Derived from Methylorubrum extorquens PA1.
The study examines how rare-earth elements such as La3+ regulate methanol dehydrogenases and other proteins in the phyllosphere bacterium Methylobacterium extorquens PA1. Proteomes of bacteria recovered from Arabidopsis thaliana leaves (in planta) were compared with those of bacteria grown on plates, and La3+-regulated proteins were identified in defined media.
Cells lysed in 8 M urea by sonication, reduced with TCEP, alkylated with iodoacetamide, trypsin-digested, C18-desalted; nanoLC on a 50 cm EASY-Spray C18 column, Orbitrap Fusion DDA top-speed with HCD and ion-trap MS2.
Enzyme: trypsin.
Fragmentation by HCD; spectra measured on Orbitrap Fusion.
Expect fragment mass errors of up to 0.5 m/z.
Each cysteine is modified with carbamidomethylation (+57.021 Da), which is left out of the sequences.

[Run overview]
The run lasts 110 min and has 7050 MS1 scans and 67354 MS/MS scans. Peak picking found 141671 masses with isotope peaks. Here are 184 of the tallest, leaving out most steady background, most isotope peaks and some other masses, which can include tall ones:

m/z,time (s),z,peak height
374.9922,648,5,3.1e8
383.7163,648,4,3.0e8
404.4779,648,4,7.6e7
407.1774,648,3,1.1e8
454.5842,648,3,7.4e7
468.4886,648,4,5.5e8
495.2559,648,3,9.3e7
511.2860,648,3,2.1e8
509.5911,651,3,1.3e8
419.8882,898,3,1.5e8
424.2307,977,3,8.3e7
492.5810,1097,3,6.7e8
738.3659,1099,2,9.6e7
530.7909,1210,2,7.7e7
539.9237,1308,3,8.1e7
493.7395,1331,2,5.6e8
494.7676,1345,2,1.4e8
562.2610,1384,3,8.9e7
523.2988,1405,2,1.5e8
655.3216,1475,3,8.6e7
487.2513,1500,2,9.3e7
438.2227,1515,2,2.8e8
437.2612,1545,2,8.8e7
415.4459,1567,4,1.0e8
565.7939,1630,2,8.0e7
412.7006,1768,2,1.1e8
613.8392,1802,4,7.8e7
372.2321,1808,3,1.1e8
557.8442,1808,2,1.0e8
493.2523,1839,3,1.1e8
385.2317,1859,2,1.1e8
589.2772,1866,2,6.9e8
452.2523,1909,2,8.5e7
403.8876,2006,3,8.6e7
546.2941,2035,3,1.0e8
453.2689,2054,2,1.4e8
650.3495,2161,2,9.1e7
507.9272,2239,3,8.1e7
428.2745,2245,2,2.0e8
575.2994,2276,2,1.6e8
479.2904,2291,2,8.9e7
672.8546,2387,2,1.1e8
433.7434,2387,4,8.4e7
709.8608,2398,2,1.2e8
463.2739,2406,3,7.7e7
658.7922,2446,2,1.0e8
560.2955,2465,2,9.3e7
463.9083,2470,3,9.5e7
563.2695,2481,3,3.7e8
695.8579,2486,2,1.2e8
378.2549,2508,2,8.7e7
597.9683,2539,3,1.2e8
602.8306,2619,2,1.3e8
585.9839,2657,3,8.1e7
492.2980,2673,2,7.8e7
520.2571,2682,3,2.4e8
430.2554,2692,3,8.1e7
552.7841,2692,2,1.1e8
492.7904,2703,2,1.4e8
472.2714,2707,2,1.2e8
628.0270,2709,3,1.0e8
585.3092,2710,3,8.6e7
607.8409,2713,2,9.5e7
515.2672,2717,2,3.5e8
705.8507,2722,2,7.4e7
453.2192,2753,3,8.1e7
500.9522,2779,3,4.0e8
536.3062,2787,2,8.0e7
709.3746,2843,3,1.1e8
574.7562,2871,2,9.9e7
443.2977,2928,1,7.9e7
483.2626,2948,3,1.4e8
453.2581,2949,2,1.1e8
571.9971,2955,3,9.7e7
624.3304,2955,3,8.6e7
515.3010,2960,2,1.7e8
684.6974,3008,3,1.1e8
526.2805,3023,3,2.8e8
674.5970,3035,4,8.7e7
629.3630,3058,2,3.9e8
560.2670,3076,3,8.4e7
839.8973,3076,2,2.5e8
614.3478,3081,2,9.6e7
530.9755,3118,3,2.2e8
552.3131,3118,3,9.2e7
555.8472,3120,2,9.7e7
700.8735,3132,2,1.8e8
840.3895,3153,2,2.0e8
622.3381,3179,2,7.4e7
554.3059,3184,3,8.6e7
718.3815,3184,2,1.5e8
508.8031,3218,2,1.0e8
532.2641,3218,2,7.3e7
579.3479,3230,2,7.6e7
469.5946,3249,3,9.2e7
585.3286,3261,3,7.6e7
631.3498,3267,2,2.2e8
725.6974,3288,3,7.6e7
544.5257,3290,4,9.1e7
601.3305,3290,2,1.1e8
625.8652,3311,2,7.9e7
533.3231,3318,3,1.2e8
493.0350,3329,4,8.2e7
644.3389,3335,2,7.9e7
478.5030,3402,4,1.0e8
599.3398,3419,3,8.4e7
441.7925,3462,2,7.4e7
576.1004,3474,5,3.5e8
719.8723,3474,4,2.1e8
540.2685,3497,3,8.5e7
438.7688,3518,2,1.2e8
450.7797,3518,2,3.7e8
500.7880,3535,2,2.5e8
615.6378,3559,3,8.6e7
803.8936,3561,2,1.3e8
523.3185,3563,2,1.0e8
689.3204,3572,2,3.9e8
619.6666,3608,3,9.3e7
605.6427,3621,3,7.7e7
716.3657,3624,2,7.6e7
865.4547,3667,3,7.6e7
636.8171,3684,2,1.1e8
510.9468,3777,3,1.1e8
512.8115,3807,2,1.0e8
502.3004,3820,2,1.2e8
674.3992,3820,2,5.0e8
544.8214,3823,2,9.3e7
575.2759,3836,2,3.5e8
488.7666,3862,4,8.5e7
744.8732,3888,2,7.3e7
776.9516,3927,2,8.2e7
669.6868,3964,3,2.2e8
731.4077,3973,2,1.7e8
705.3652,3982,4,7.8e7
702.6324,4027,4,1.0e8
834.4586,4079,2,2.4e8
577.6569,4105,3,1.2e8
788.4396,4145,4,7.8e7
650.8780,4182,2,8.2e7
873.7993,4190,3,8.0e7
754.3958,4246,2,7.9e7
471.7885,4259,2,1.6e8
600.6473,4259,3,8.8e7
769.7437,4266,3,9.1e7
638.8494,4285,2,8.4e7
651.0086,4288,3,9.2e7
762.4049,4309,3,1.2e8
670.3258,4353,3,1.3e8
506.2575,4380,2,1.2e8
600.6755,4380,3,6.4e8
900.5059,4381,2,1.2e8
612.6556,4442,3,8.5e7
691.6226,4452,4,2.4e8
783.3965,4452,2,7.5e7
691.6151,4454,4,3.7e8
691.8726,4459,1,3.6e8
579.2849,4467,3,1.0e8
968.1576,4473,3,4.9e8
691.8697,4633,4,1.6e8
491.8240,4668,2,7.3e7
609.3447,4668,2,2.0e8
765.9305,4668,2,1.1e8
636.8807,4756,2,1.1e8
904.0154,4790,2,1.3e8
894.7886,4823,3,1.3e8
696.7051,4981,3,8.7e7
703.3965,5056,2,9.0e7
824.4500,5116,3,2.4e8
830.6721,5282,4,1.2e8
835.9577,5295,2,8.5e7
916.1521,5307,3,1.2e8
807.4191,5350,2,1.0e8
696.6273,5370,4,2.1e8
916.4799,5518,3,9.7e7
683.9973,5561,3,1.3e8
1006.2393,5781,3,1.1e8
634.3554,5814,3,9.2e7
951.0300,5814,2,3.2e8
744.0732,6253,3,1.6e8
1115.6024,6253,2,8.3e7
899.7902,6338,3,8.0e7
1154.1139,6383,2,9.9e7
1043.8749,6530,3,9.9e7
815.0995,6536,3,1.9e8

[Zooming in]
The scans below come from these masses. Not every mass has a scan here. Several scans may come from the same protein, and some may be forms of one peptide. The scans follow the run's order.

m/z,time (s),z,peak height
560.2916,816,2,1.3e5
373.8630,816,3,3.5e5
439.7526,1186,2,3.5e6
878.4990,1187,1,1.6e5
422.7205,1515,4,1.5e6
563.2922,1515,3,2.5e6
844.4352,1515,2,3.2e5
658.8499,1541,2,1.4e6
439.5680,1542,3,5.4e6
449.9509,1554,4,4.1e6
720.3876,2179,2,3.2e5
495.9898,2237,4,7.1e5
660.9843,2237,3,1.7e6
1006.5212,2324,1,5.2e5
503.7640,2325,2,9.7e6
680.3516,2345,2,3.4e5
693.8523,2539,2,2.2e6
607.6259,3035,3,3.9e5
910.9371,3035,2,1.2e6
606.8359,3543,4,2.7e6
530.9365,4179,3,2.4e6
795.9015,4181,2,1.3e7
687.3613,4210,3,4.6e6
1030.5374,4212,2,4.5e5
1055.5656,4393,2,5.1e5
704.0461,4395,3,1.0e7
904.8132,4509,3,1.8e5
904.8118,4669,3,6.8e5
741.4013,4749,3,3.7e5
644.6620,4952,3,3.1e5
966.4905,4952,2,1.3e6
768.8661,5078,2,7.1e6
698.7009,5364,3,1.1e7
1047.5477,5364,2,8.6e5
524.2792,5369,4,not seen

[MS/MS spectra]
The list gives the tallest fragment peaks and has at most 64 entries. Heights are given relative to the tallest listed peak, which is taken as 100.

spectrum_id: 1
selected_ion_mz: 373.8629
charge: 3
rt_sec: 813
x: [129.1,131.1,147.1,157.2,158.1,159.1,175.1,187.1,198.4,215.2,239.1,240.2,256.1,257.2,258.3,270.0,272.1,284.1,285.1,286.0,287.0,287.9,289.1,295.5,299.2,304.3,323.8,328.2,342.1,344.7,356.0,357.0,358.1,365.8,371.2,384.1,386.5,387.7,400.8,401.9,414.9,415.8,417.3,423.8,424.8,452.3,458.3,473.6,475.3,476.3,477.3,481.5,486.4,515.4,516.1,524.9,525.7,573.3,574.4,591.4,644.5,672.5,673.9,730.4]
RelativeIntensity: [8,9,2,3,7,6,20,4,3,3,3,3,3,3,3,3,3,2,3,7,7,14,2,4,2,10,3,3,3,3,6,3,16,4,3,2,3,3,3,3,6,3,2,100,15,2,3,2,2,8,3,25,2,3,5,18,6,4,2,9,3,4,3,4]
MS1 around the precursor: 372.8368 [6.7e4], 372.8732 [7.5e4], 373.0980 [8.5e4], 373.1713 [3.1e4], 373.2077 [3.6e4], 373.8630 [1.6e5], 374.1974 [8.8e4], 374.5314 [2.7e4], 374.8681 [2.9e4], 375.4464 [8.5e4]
Peak assignments:
  175.1 y1
  476.3 y4
  591.4 y5
  423.8 y7++
  481.5 y8++
  524.9 y9++
  458.3 y4-H2O
  131.1 a2
  477.3 y4 13C
Peptide: ASDVRDTSLR
Conf.: 99%

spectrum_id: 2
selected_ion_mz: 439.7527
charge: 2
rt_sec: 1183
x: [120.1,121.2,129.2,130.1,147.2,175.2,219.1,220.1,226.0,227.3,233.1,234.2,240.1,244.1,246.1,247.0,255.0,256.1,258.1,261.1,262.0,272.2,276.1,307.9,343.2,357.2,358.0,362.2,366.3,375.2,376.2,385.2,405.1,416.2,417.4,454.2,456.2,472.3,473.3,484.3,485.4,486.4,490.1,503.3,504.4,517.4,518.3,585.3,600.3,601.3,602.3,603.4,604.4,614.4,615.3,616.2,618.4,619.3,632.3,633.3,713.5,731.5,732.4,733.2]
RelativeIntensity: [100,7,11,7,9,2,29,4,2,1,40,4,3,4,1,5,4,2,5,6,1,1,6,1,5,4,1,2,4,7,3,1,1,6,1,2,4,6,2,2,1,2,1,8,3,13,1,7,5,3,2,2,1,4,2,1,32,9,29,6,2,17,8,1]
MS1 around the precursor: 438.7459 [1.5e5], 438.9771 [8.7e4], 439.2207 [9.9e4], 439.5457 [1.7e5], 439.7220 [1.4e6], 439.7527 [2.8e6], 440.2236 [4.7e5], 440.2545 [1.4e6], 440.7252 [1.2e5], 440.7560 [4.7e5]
Peak assignments:
  147.2 y1
  276.1 y2
  375.2 y3
  503.3 y4
  618.4 y5
  731.5 y6
  366.3 y6++
  261.1 b2
  376.2 b3
  603.4 b5
  129.2 y1-H2O
  258.1 y2-H2O
  600.3 y5-H2O
  585.3 b5-H2O
  233.1 a2
  604.4 b5 13C
  619.3 y5 13C
Peptide: FLDKVEK
Conf.: 99%

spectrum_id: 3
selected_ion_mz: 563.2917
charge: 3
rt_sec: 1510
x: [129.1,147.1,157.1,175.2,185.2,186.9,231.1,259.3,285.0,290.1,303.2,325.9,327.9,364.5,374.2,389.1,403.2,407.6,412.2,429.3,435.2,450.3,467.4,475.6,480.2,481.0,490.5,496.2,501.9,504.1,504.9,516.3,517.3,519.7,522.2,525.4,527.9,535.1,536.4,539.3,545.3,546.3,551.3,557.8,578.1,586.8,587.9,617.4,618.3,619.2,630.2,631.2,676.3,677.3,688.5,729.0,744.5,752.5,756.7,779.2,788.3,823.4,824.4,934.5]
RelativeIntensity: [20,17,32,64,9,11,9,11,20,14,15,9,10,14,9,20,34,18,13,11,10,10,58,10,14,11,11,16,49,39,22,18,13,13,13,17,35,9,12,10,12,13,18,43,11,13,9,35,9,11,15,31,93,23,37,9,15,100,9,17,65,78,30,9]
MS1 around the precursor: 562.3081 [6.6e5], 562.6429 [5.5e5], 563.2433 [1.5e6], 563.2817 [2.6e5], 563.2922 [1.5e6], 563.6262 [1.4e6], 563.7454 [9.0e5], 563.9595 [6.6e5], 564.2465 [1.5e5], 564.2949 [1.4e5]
Peak assignments:
  175.2 y1
  290.1 y2
  403.2 y3
  516.3 y4
  617.4 y5
  631.2 y10++
  688.5 y11++
  752.5 y12++
  501.9 y12+++
  788.3 y13++
  185.2 b2
  407.6 b7++
  536.4 b9++
  586.8 b10++
  467.4 b12+++
  618.3 y5 13C
Peptide: LAKDRDDEQTILDR
Conf.: 99%

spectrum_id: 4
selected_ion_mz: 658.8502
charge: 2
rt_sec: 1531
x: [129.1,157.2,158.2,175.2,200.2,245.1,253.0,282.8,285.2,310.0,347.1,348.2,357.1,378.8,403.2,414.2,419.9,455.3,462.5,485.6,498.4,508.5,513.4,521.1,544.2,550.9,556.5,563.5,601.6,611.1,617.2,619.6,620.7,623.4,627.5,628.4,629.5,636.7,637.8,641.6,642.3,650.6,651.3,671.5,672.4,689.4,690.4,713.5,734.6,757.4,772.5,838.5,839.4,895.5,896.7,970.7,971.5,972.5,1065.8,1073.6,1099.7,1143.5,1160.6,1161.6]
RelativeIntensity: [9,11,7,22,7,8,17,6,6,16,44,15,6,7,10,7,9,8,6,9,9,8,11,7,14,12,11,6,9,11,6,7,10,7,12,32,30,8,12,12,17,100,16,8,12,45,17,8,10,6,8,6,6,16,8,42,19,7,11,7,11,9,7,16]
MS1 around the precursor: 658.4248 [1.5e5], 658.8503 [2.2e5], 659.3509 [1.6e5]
Peak assignments:
  175.2 y1
  347.1 y3
  689.4 y6
  1073.6 y10
  1160.6 y11
  414.2 b4
  513.4 b5
  628.4 b6
  378.8 b7++
  970.7 b9
  157.2 y1-H2O
  544.2 y5-NH3
  672.4 y6-NH3
  1143.5 y11-NH3
  838.5 b8-NH3
  129.1 a1
  690.4 y6 13C
  971.5 b9 13C
Peptide: RSGIVDQVDATR
Conf.: 99%

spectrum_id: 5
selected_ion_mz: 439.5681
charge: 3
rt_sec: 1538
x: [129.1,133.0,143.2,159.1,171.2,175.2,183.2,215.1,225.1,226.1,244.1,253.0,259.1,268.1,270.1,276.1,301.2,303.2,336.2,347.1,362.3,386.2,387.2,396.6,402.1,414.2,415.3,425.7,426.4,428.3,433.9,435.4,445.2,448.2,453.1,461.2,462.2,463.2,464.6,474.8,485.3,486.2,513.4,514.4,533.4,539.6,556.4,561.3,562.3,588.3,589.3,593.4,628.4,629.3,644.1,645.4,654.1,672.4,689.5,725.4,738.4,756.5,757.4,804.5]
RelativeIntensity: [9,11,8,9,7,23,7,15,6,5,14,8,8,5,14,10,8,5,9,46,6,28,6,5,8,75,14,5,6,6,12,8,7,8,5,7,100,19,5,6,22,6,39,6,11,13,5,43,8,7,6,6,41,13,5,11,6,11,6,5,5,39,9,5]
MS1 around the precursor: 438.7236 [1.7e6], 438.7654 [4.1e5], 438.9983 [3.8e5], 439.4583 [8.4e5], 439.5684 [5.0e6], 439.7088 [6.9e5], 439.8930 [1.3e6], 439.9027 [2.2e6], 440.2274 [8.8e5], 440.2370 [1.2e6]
Same neutral mass as scan 4, at another charge and at about the same time. Recurring here: that scan's b4, b5, b6, y1, y3 and y6.
Peak assignments:
  175.2 y1
  276.1 y2
  347.1 y3
  462.2 y4
  561.3 y5
  689.5 y6
  804.5 y7
  244.1 b2
  301.2 b3
  414.2 b4
  513.4 b5
  628.4 b6
  756.5 b7
  428.3 b8++
  445.2 y4-NH3
  672.4 y6-NH3
  336.2 y6-H2O++
  129.1 a1
  386.2 a4
  433.9 precursor-H2O+++
  415.3 b4 13C
  463.2 y4 13C
  514.4 b5 13C
  562.3 y5 13C
  629.3 b6 13C
  757.4 b7 13C
Peptide: RSGIVDQVDATR
Conf.: 99%

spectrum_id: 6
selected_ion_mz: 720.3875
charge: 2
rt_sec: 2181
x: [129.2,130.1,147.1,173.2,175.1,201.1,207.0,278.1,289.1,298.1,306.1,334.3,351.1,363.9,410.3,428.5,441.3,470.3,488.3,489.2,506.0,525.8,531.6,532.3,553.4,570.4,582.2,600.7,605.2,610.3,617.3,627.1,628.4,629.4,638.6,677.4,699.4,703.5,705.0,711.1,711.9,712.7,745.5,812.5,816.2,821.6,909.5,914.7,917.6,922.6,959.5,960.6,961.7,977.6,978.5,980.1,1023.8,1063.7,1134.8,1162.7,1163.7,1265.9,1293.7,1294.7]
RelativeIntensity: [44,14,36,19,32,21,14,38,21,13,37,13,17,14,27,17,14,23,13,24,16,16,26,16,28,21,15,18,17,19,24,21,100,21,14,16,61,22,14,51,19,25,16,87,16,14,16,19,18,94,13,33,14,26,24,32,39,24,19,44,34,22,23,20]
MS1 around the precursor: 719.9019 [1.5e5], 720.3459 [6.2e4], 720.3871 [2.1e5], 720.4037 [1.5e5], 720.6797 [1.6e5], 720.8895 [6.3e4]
Peak assignments:
  147.1 y1
  278.1 y2
  628.4 y6
  570.4 b5
  699.4 b6
  812.5 b7
  909.5 b8
  1063.7 b10
  1162.7 b11
  1293.7 b12
  129.2 y1-H2O
  553.4 b5-NH3
  711.1 precursor-H2O++
  629.4 y6 13C
  1163.7 b11 13C
  1294.7 b12 13C
Peptide: LQRGDELPPGVMK
Conf.: 99%

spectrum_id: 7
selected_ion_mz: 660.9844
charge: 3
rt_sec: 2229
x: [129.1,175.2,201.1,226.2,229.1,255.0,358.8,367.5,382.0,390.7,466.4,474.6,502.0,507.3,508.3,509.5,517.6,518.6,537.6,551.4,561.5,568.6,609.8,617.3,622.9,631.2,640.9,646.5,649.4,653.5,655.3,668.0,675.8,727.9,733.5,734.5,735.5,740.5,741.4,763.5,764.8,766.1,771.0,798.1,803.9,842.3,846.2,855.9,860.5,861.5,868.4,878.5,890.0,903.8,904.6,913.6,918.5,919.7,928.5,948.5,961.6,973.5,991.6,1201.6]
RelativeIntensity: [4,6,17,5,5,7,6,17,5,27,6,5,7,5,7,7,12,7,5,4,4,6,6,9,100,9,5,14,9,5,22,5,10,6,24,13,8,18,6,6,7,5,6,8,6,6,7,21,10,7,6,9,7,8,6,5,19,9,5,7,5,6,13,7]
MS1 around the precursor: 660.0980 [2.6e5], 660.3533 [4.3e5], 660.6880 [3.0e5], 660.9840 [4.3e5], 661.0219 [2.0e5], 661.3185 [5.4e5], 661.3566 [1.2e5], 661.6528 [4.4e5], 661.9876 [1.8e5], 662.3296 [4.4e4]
Peak assignments:
  175.2 y1
  390.7 y6++
  561.5 y9++
  675.8 y11++
  740.5 y12++
  798.1 y13++
  855.9 y14++
  622.9 y15+++
  631.2 b5
  860.5 b7
  973.5 b8
  1201.6 b10
  868.4 b14++
  903.8 b15++
  229.1 y2-NH3
  255.0 b2-NH3
  842.3 b7-H2O
  655.3 precursor-H2O+++
  861.5 b7 13C
Peptide: DRDDEQTILDRNTYAR
Conf.: 99%

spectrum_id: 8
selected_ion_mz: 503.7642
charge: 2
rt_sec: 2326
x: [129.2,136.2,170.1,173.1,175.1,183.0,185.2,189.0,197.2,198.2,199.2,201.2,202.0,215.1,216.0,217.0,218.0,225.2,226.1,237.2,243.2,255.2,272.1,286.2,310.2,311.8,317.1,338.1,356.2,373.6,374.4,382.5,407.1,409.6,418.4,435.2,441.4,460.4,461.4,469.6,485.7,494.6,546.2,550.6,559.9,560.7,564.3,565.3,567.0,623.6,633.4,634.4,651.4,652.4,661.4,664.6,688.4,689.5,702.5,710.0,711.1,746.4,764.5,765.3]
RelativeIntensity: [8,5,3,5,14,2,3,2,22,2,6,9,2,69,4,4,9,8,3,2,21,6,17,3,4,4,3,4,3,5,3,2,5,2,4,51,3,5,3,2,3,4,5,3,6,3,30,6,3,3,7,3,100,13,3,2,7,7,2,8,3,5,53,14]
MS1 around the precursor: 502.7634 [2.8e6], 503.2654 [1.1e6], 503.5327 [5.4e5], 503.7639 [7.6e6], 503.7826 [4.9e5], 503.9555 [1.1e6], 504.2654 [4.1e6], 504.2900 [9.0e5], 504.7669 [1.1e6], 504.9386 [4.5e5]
Peak assignments:
  175.1 y1
  272.1 y2
  435.2 y3
  564.3 y4
  651.4 y5
  764.5 y6
  243.2 b2
  356.2 b3
  255.2 y2-NH3
  633.4 y5-H2O
  746.4 y6-H2O
  225.2 b2-H2O
  338.1 b3-H2O
  215.1 a2
  565.3 y4 13C
  652.4 y5 13C
  765.3 y6 13C
Peptide: EIISEYPR
Conf.: 99%

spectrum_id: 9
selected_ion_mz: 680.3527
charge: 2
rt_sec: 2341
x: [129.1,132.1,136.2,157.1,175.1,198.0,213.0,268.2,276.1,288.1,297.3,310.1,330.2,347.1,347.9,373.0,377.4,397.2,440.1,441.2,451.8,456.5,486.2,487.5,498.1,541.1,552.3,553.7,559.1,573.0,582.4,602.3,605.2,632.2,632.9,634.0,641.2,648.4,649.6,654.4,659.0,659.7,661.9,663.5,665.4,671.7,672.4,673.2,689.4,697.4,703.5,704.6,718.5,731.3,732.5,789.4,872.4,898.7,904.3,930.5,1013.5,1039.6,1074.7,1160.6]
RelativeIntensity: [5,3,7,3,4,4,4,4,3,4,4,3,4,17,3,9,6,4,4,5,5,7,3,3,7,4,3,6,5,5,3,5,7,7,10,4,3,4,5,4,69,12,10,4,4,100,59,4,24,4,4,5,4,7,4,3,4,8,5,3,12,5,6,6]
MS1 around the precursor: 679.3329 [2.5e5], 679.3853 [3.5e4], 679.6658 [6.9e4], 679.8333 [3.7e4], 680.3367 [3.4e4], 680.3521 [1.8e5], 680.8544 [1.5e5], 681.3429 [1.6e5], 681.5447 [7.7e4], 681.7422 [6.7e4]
Against scan 4, this peptide measures about 43.01 Da heavier. The peaks in common include that scan's y1, y3, y6 and y11. Shifted by that mass: that scan's b9 to 1013.5.
Peak assignments:
  175.1 y1
  276.1 y2
  347.1 y3
  689.4 y6
  1160.6 y11
  898.7 b8
  1013.5 b9
  157.1 y1-H2O
  330.2 y3-NH3
  654.4 b6-NH3
  671.7 precursor-H2O++
Peptide: [+43.0058]-RSGIVDQVDATR
Conf.: 80%

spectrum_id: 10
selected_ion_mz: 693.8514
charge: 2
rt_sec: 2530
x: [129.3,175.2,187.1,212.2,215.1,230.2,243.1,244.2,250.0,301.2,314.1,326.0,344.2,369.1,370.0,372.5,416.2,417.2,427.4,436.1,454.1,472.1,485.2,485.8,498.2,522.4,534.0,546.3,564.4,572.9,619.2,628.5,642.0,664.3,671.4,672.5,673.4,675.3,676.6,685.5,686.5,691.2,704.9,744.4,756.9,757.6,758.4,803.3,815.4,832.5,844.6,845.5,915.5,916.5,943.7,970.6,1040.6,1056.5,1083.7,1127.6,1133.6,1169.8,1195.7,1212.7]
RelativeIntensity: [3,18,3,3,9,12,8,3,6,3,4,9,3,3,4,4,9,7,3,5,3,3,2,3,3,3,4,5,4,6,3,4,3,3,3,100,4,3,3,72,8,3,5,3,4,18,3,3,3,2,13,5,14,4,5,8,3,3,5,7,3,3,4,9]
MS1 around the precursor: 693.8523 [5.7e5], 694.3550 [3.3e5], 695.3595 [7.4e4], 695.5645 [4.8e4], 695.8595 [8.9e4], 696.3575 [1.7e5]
Peak assignments:
  175.2 y1
  546.3 y4
  675.3 y5
  416.2 y6++
  572.9 y9++
  243.1 b2
  314.1 b3
  427.4 b4
  970.6 b8
  1083.7 b9
  1212.7 b10
  1056.5 y8-NH3
  1127.6 y9-NH3
  1195.7 b10-NH3
  215.1 a2
Peptide: [+43.0058]-AQAIEREEIER
Conf.: 85%

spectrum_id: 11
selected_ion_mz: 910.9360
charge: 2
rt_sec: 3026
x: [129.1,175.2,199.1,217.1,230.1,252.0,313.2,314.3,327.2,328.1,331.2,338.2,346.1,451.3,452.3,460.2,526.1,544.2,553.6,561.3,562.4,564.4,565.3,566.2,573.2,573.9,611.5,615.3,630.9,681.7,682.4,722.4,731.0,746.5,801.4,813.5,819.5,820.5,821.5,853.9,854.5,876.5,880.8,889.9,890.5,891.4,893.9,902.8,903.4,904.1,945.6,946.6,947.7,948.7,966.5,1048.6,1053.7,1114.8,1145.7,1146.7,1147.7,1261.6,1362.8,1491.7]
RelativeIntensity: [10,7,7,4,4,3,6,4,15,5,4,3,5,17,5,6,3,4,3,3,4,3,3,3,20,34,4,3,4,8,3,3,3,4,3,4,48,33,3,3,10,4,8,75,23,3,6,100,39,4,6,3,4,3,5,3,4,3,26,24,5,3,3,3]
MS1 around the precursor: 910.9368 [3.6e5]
Peak assignments:
  175.2 y1
  338.2 y2
  451.3 y3
  722.4 y6
  819.5 y7
  947.7 y8
  1048.6 y9
  1145.7 y10
  573.2 y10++
  630.9 y11++
  681.7 y12++
  331.2 b3
  460.2 b4
  561.3 b5
  313.2 b3-H2O
  544.2 b5-NH3
  902.8 precursor-NH3++
  452.3 y3 13C
  948.7 y8 13C
Peptide: [+43.0058]-ASEETDPTKPGVDIYR
Conf.: 85%

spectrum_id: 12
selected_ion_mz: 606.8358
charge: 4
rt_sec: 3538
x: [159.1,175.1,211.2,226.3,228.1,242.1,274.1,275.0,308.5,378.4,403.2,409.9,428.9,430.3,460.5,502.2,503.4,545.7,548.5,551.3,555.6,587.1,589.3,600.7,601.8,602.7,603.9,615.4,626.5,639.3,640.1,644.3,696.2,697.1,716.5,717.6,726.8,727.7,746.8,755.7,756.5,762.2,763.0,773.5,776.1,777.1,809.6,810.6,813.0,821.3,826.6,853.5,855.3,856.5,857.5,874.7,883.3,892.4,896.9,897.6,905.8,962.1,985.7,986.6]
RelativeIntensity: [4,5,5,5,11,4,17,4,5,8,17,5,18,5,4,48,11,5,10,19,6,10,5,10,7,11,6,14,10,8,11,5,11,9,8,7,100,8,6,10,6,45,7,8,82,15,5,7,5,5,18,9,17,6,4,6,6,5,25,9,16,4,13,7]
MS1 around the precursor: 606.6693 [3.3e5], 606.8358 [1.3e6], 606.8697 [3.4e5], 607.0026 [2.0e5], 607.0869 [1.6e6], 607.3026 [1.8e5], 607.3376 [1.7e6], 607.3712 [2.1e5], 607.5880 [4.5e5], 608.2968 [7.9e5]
Peak assignments:
  175.1 y1
  403.2 y3
  502.2 y4
  615.4 y5
  716.5 y6
  773.5 y7
  159.1 b2
  644.3 b6
  600.7 b11++
  726.8 b14++
  776.1 b15++
  826.6 b16++
  855.3 b17++
  905.8 b18++
  962.1 b19++
  856.5 y8-H2O
  274.1 b3 or y2
  551.3 b10++ or b16+++
  503.4 y4 13C
Peptide: ASDVRDTSLRVPPGVTGTIVEVR
Conf.: 99%

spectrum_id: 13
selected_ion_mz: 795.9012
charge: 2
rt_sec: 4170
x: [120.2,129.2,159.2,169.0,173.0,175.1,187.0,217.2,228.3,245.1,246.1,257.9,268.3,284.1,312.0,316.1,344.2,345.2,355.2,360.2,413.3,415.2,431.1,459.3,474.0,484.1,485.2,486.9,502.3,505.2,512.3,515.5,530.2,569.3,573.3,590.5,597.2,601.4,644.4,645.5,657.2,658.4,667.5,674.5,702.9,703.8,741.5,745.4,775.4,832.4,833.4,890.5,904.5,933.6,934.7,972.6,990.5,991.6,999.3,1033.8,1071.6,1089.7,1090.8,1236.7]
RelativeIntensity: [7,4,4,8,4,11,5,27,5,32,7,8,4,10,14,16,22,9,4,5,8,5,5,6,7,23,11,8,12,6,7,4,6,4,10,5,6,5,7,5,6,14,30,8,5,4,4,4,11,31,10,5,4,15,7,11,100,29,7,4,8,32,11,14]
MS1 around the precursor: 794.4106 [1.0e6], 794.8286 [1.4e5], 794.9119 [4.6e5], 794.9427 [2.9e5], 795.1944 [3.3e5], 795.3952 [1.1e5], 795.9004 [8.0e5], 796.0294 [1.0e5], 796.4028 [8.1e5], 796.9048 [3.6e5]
Peak assignments:
  175.1 y1
  246.1 y2
  345.2 y3
  515.5 y5
  644.4 y6
  775.4 y7
  832.4 y8
  933.6 y9
  990.5 y10
  1089.7 y11
  1236.7 y12
  667.5 y13++
  702.9 y14++
  187.0 b2
  355.2 b4
  502.3 b5
  601.4 b6
  658.4 b7
  1071.6 y11-H2O
  169.0 b2-H2O
  484.1 b5-H2O
  741.5 b8-H2O
  159.2 a2
  573.3 a6
  120.2 imm F
  833.4 y8 13C
  934.7 y9 13C
  991.6 y10 13C
  1090.8 y11 13C
Peptide: ADAPFVGTGMEAVVAR
Conf.: 99%

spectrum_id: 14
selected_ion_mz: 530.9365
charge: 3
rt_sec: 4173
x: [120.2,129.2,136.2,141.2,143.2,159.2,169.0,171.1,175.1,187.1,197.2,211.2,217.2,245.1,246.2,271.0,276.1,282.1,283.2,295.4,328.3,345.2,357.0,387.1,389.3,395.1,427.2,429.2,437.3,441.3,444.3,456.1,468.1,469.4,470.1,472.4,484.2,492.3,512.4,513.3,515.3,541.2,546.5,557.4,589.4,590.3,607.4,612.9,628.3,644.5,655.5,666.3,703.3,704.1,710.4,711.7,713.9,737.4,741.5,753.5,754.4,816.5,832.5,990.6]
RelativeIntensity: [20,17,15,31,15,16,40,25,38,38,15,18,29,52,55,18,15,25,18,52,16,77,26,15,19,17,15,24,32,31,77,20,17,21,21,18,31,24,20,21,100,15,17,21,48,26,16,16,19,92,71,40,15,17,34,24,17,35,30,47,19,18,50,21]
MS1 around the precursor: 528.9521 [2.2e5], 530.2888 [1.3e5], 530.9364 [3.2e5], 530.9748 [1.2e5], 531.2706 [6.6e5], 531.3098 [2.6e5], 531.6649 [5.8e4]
The same neutral mass as scan 13, at another charge and at about the same time. Shared peaks include that scan's y1, y2, y3, y5, y6, y8, y10 and y14++.
Peak assignments:
  175.1 y1
  246.2 y2
  345.2 y3
  444.3 y4
  515.3 y5
  644.5 y6
  832.5 y8
  990.6 y10
  703.3 y14++
  187.1 b2
  816.5 b9
  328.3 y3-NH3
  427.2 y4-NH3
  159.2 a2
  120.2 imm F
Peptide: ADAPFVGTGMEAVVAR
Conf.: 99%

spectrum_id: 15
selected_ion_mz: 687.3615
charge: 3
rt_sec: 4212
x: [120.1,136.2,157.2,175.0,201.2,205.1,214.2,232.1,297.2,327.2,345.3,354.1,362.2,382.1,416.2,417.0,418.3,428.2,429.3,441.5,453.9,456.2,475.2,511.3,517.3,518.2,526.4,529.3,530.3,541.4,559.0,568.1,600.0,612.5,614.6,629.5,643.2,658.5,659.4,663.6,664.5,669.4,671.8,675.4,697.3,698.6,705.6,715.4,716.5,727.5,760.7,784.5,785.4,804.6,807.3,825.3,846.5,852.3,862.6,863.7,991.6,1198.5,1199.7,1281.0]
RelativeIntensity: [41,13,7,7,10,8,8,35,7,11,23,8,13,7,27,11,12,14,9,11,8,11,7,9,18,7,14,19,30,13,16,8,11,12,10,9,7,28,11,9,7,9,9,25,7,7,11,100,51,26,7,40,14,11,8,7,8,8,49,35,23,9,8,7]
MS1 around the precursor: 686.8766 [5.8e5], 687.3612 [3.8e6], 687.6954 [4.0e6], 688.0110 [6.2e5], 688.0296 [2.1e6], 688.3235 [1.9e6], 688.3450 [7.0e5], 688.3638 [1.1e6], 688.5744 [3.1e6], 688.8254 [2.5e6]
Peak assignments:
  175.0 y1
  232.1 y2
  345.3 y3
  416.2 y4
  529.3 y5
  658.5 y6
  715.4 y7
  862.6 y8
  991.6 y9
  760.7 y15++
  428.2 b4
  541.4 b5
  612.5 b6
  727.5 b7
  784.5 b8
  441.5 b9++
  1198.5 b12
  600.0 b12++
  157.2 y1-H2O
  327.2 y3-H2O
  698.6 y7-NH3
  297.2 b3-H2O
  526.4 b11-H2O++
  120.1 imm F
  659.4 y6 13C
  716.5 y7 13C
  785.4 b8 13C
  863.7 y8 13C
Peptide: KGEIIADGPSTEFGELALGR
Conf.: 99%

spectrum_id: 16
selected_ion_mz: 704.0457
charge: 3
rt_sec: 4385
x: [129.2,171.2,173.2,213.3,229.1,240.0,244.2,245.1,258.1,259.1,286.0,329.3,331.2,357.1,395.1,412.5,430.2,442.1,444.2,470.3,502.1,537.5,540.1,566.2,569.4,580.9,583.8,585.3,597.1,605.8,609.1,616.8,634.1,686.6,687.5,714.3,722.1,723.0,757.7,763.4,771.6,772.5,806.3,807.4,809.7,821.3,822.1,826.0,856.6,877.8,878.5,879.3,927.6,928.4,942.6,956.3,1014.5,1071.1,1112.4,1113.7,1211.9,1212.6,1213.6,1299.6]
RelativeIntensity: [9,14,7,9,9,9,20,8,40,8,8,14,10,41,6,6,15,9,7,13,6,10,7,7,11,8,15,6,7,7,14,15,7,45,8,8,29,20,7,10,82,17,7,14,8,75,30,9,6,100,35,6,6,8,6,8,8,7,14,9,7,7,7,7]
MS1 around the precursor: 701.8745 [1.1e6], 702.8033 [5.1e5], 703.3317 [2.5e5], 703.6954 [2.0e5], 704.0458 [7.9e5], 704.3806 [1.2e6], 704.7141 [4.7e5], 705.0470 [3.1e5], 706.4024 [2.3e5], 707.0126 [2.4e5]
Peak assignments:
  244.2 y2
  331.2 y3
  430.2 y4
  395.1 y7++
  686.6 y12++
  722.1 y13++
  771.6 y14++
  821.3 y15++
  877.8 y16++
  585.3 y16+++
  258.1 b3
  357.1 b4
  470.3 b5
  569.4 b6
  240.0 b3-H2O
  129.2 b2 or y1-H2O
Peptide: AGEVIVVAPDRVDLMDVSPK
Conf.: 99%

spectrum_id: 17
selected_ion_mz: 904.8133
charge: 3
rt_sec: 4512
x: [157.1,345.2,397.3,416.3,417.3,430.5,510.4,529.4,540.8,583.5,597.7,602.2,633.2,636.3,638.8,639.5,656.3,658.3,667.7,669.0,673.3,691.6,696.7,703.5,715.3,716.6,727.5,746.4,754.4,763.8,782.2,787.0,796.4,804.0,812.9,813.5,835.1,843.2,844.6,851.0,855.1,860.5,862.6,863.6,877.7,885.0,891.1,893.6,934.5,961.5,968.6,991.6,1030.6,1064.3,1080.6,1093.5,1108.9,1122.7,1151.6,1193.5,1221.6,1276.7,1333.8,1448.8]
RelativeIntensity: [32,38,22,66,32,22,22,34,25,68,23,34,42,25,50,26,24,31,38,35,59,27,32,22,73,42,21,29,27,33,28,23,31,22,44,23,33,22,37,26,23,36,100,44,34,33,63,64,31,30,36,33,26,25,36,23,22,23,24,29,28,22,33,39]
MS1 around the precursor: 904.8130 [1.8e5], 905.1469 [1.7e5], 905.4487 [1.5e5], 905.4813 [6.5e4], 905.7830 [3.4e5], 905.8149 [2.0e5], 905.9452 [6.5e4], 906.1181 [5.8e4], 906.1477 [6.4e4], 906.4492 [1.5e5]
Compared with scan 15, the neutral mass is about 652.36 Da heavier. The peaks in common include that scan's y3, y4, y5, y6, y7, y8 and y9. Moved by the same mass: scan 15's b4 to 1080.6 (b10 here).
Peak assignments:
  345.2 y3
  416.3 y4
  529.4 y5
  658.3 y6
  715.3 y7
  862.6 y8
  991.6 y9
  1276.7 y12
  667.7 y13++
  1448.8 y14
  1030.6 y20++
  157.1 b2
  1080.6 b10
  540.8 b10++
  597.7 b11++
  633.2 b12++
  636.3 b6-NH3
  863.6 y8 13C
Peptide: VGEPVK[+43.0058]KGEIIADGPSTEFGELALGR
Conf.: 65%
Other contenders: [+43.0058]-VGEPVKKGEIIADGPSTEFGELALGR, probability 10%; VGEPVKK[+43.0058]GEIIADGPSTEFGELALGR, probability 10%
Too few site-determining ions to place the modification firmly.

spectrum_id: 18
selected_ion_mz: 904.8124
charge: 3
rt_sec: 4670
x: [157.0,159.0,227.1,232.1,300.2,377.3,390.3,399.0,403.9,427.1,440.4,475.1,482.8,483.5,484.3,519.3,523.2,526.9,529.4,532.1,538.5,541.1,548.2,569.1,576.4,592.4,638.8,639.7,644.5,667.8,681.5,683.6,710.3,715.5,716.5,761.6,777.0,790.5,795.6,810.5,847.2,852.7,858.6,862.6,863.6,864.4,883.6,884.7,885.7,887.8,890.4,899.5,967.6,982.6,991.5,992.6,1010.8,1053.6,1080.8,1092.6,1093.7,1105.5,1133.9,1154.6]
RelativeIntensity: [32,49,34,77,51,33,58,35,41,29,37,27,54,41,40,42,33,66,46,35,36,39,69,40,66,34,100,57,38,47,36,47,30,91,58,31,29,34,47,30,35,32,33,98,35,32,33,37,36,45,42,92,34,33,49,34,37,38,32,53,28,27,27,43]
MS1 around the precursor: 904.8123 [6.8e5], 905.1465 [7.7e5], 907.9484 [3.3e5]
Peak assignments: no assignments
Peptide: none found

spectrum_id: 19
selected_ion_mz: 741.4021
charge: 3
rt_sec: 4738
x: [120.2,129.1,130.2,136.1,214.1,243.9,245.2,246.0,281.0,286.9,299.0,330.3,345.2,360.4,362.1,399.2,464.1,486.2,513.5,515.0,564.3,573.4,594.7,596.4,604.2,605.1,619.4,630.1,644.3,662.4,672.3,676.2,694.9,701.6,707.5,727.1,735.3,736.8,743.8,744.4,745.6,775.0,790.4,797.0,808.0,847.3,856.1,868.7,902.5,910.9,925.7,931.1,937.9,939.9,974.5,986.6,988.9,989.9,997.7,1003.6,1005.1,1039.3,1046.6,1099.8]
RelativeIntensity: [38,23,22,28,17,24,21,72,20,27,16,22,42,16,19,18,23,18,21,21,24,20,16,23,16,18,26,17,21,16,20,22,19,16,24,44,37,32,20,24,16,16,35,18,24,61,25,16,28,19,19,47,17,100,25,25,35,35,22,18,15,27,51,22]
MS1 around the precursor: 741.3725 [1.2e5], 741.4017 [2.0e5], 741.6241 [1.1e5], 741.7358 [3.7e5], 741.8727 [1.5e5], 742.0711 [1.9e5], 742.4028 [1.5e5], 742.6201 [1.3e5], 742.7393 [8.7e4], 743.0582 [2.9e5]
Peak assignments:
  672.3 y7
  1099.8 y11
  790.4 y15++
  910.9 y17++
  939.9 y18++
  988.9 y19++
  246.0 b2
  345.2 b3
  129.1 y1-H2O
  847.3 y16++ or b16++
  986.6 y10 or b9
  735.3 precursor-H2O+++
Peptide: MNVGQILETHLGWAAAGLGRK
Conf.: 99%

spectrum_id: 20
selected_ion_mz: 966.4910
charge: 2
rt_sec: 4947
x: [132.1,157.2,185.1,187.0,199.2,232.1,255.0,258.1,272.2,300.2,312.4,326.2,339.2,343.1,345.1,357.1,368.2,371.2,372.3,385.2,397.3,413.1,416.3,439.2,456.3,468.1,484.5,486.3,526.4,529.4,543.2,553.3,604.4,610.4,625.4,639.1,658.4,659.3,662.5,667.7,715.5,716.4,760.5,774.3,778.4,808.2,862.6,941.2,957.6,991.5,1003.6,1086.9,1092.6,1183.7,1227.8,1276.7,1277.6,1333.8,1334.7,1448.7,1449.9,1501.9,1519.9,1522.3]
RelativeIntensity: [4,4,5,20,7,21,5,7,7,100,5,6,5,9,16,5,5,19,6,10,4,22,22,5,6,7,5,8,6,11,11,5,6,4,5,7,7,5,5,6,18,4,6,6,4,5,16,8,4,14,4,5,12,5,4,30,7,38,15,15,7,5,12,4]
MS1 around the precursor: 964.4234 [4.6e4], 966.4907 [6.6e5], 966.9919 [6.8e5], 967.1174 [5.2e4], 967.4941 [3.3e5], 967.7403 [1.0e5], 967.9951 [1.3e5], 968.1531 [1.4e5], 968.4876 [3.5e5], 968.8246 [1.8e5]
Compared with scan 15, the neutral mass is about 128.10 Da lighter. Recurring here: scan 15's y3, y4, y5, y6, y7, y8, y9 and y15++. Moved by the same mass: that scan's b4 to 300.2 (b3 here), b5 to 413.1 (b4 here), b6 to 484.5 (b5 here).
Peak assignments:
  232.1 y2
  345.1 y3
  416.3 y4
  529.4 y5
  658.4 y6
  715.5 y7
  862.6 y8
  991.5 y9
  1092.6 y10
  1276.7 y12
  1333.8 y13
  1448.7 y14
  1519.9 y15
  760.5 y15++
  187.0 b2
  300.2 b3
  413.1 b4
  484.5 b5
  157.2 y1-H2O
  1501.9 y15-H2O
  272.2 a3
  385.2 a4
  456.3 a5
  957.6 precursor-H2O++
  716.4 y7 13C
  1277.6 y12 13C
  1334.7 y13 13C
Peptide: GEIIADGPSTEFGELALGR
Conf.: 99%

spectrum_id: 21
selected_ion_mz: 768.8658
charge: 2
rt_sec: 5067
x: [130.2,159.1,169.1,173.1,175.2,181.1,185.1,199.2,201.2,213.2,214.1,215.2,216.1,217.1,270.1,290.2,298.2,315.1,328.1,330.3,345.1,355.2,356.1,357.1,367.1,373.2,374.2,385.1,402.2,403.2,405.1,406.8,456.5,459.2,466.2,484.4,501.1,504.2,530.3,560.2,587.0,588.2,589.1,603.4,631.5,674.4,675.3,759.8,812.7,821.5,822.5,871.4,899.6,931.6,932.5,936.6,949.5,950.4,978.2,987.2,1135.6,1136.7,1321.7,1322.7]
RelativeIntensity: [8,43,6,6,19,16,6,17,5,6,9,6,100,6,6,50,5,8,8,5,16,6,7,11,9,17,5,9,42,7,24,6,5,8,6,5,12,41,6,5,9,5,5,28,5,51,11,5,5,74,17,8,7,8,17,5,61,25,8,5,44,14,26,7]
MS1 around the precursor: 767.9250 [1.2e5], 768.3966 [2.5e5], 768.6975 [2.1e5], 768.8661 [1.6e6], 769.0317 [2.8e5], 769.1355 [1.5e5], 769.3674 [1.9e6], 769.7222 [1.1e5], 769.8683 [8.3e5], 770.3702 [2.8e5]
Peak assignments:
  175.2 y1
  290.2 y2
  405.1 y3
  504.2 y4
  603.4 y5
  674.4 y6
  821.5 y7
  949.5 y8
  1135.6 y9
  1321.7 y10
  216.1 b2
  402.2 b3
  931.6 y8-H2O
  932.5 y8-NH3
  199.2 b2-NH3
  385.1 b3-NH3
  560.2 a4
  759.8 precursor-H2O++
  159.1 imm W
  403.2 b3 13C
  675.3 y6 13C
  822.5 y7 13C
  950.4 y8 13C
  1136.7 y9 13C
  1322.7 y10 13C
Peptide: SQWWQFAVVDDR
Conf.: 99%

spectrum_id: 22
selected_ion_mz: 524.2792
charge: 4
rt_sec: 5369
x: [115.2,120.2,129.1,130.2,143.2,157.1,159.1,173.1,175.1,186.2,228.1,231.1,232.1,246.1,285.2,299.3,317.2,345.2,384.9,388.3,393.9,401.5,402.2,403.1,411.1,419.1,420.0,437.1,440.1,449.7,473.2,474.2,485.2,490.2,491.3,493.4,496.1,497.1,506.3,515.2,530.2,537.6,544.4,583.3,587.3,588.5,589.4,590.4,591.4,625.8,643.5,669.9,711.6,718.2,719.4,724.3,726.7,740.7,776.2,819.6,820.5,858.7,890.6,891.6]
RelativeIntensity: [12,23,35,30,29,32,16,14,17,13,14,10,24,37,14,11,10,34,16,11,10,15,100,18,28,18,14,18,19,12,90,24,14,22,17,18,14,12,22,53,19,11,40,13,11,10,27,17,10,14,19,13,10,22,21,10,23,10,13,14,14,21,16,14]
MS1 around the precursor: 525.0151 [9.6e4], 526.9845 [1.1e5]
Peak assignments:
  175.1 y1
  232.1 y2
  473.2 y5
  544.4 y6
  669.9 y13++
  246.1 b2
  530.2 b5
  643.5 b6
  740.7 b13++
  157.1 y1-H2O
  228.1 b2-H2O
  317.2 a3
  345.2 y3 or b3
  402.2 y4 or b4
  159.1 imm W
  474.2 y5 13C
Peptide: MNVGQILETHLGWAAAGLGR
Conf.: 99%

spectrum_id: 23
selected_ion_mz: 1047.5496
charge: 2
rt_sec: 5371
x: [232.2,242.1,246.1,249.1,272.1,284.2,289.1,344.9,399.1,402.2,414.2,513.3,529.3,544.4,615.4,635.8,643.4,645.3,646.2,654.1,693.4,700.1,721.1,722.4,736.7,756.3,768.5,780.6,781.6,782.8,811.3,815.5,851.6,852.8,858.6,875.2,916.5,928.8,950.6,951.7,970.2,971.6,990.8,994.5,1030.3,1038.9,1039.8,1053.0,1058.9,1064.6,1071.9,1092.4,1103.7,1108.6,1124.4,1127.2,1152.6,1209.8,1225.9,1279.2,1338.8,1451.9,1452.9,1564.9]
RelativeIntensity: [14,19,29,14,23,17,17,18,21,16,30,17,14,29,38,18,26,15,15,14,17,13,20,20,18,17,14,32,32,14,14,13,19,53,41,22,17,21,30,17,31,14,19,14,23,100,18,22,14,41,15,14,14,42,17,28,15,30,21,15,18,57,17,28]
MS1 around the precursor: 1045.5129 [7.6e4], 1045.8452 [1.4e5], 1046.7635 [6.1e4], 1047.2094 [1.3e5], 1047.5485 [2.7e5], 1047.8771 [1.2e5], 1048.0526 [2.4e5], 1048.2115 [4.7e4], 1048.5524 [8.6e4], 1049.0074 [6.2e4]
Same neutral mass as scan 22, at another charge and at about the same time. Recurring here: scan 22's b2, b6, y2 and y6.
Peak assignments:
  232.2 y2
  544.4 y6
  615.4 y7
  858.6 y9
  971.6 y10
  1108.6 y11
  1209.8 y12
  1338.8 y13
  1451.9 y14
  1564.9 y15
  246.1 b2
  643.4 b6
  756.3 b7
  513.3 b5-NH3
  402.2 b4 or y4
  1038.9 precursor-H2O++
  1452.9 y14 13C
Peptide: MNVGQILETHLGWAAAGLGR
Conf.: 99%

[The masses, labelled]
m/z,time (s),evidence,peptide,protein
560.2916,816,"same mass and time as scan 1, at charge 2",ASDVRDTSLR,rpoB
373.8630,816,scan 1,ASDVRDTSLR,rpoB
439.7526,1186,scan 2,FLDKVEK,rpoB
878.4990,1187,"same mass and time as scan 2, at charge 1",FLDKVEK,rpoB
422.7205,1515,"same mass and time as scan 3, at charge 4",LAKDRDDEQTILDR,rpoB
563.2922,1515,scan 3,LAKDRDDEQTILDR,rpoB
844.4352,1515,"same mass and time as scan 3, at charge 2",LAKDRDDEQTILDR,rpoB
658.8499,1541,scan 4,RSGIVDQVDATR,rpoB
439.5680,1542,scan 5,RSGIVDQVDATR,rpoB
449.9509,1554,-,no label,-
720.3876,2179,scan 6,LQRGDELPPGVMK,rpoB
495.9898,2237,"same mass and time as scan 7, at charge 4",DRDDEQTILDRNTYAR,rpoB
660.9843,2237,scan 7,DRDDEQTILDRNTYAR,rpoB
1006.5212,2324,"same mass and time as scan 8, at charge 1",EIISEYPR,rpoB
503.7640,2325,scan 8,EIISEYPR,rpoB
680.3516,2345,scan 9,[+43.0058]-RSGIVDQVDATR (uncertain),"rpoB, if the peptide is right"
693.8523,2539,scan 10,[+43.0058]-AQAIEREEIER,rpoB
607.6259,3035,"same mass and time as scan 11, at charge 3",[+43.0058]-ASEETDPTKPGVDIYR,rpoB
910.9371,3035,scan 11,[+43.0058]-ASEETDPTKPGVDIYR,rpoB
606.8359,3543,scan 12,ASDVRDTSLRVPPGVTGTIVEVR,rpoB
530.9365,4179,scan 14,ADAPFVGTGMEAVVAR,rpoB
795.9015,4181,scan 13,ADAPFVGTGMEAVVAR,rpoB
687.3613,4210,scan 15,KGEIIADGPSTEFGELALGR,rpoB
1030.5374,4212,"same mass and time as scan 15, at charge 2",KGEIIADGPSTEFGELALGR,rpoB
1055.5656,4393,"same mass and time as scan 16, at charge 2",AGEVIVVAPDRVDLMDVSPK,rpoB
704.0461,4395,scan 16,AGEVIVVAPDRVDLMDVSPK,rpoB
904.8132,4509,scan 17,VGEPVK[+43.0058]KGEIIADGPSTEFGELALGR (site uncertain),rpoB
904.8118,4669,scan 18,no label,-
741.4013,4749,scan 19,MNVGQILETHLGWAAAGLGRK,rpoB
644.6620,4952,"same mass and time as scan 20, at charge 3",GEIIADGPSTEFGELALGR,rpoB
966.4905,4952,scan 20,GEIIADGPSTEFGELALGR,rpoB
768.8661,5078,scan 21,SQWWQFAVVDDR,rpoB
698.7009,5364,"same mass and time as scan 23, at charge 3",MNVGQILETHLGWAAAGLGR,rpoB
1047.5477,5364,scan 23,MNVGQILETHLGWAAAGLGR,rpoB
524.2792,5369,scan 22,MNVGQILETHLGWAAAGLGR,rpoB

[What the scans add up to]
- Scans 1, 2, 3, 4, 5, 6, 7, 8, 10, 11, 12, 13, 14, 15, 16, 17, 19, 20, 21, 22 and 23: 18 peptides of DNA-directed RNA polymerase subunit beta (rpoB, A9W8N8, Methylorubrum extorquens). These scans cover residues 647-666, 703-718, 728-739, 744-759, 780-805, 917-939, 952-981, 1007-1026, 1049-1068 and 1127-1147 of its 1376 residues. Scan 9 may belong here too.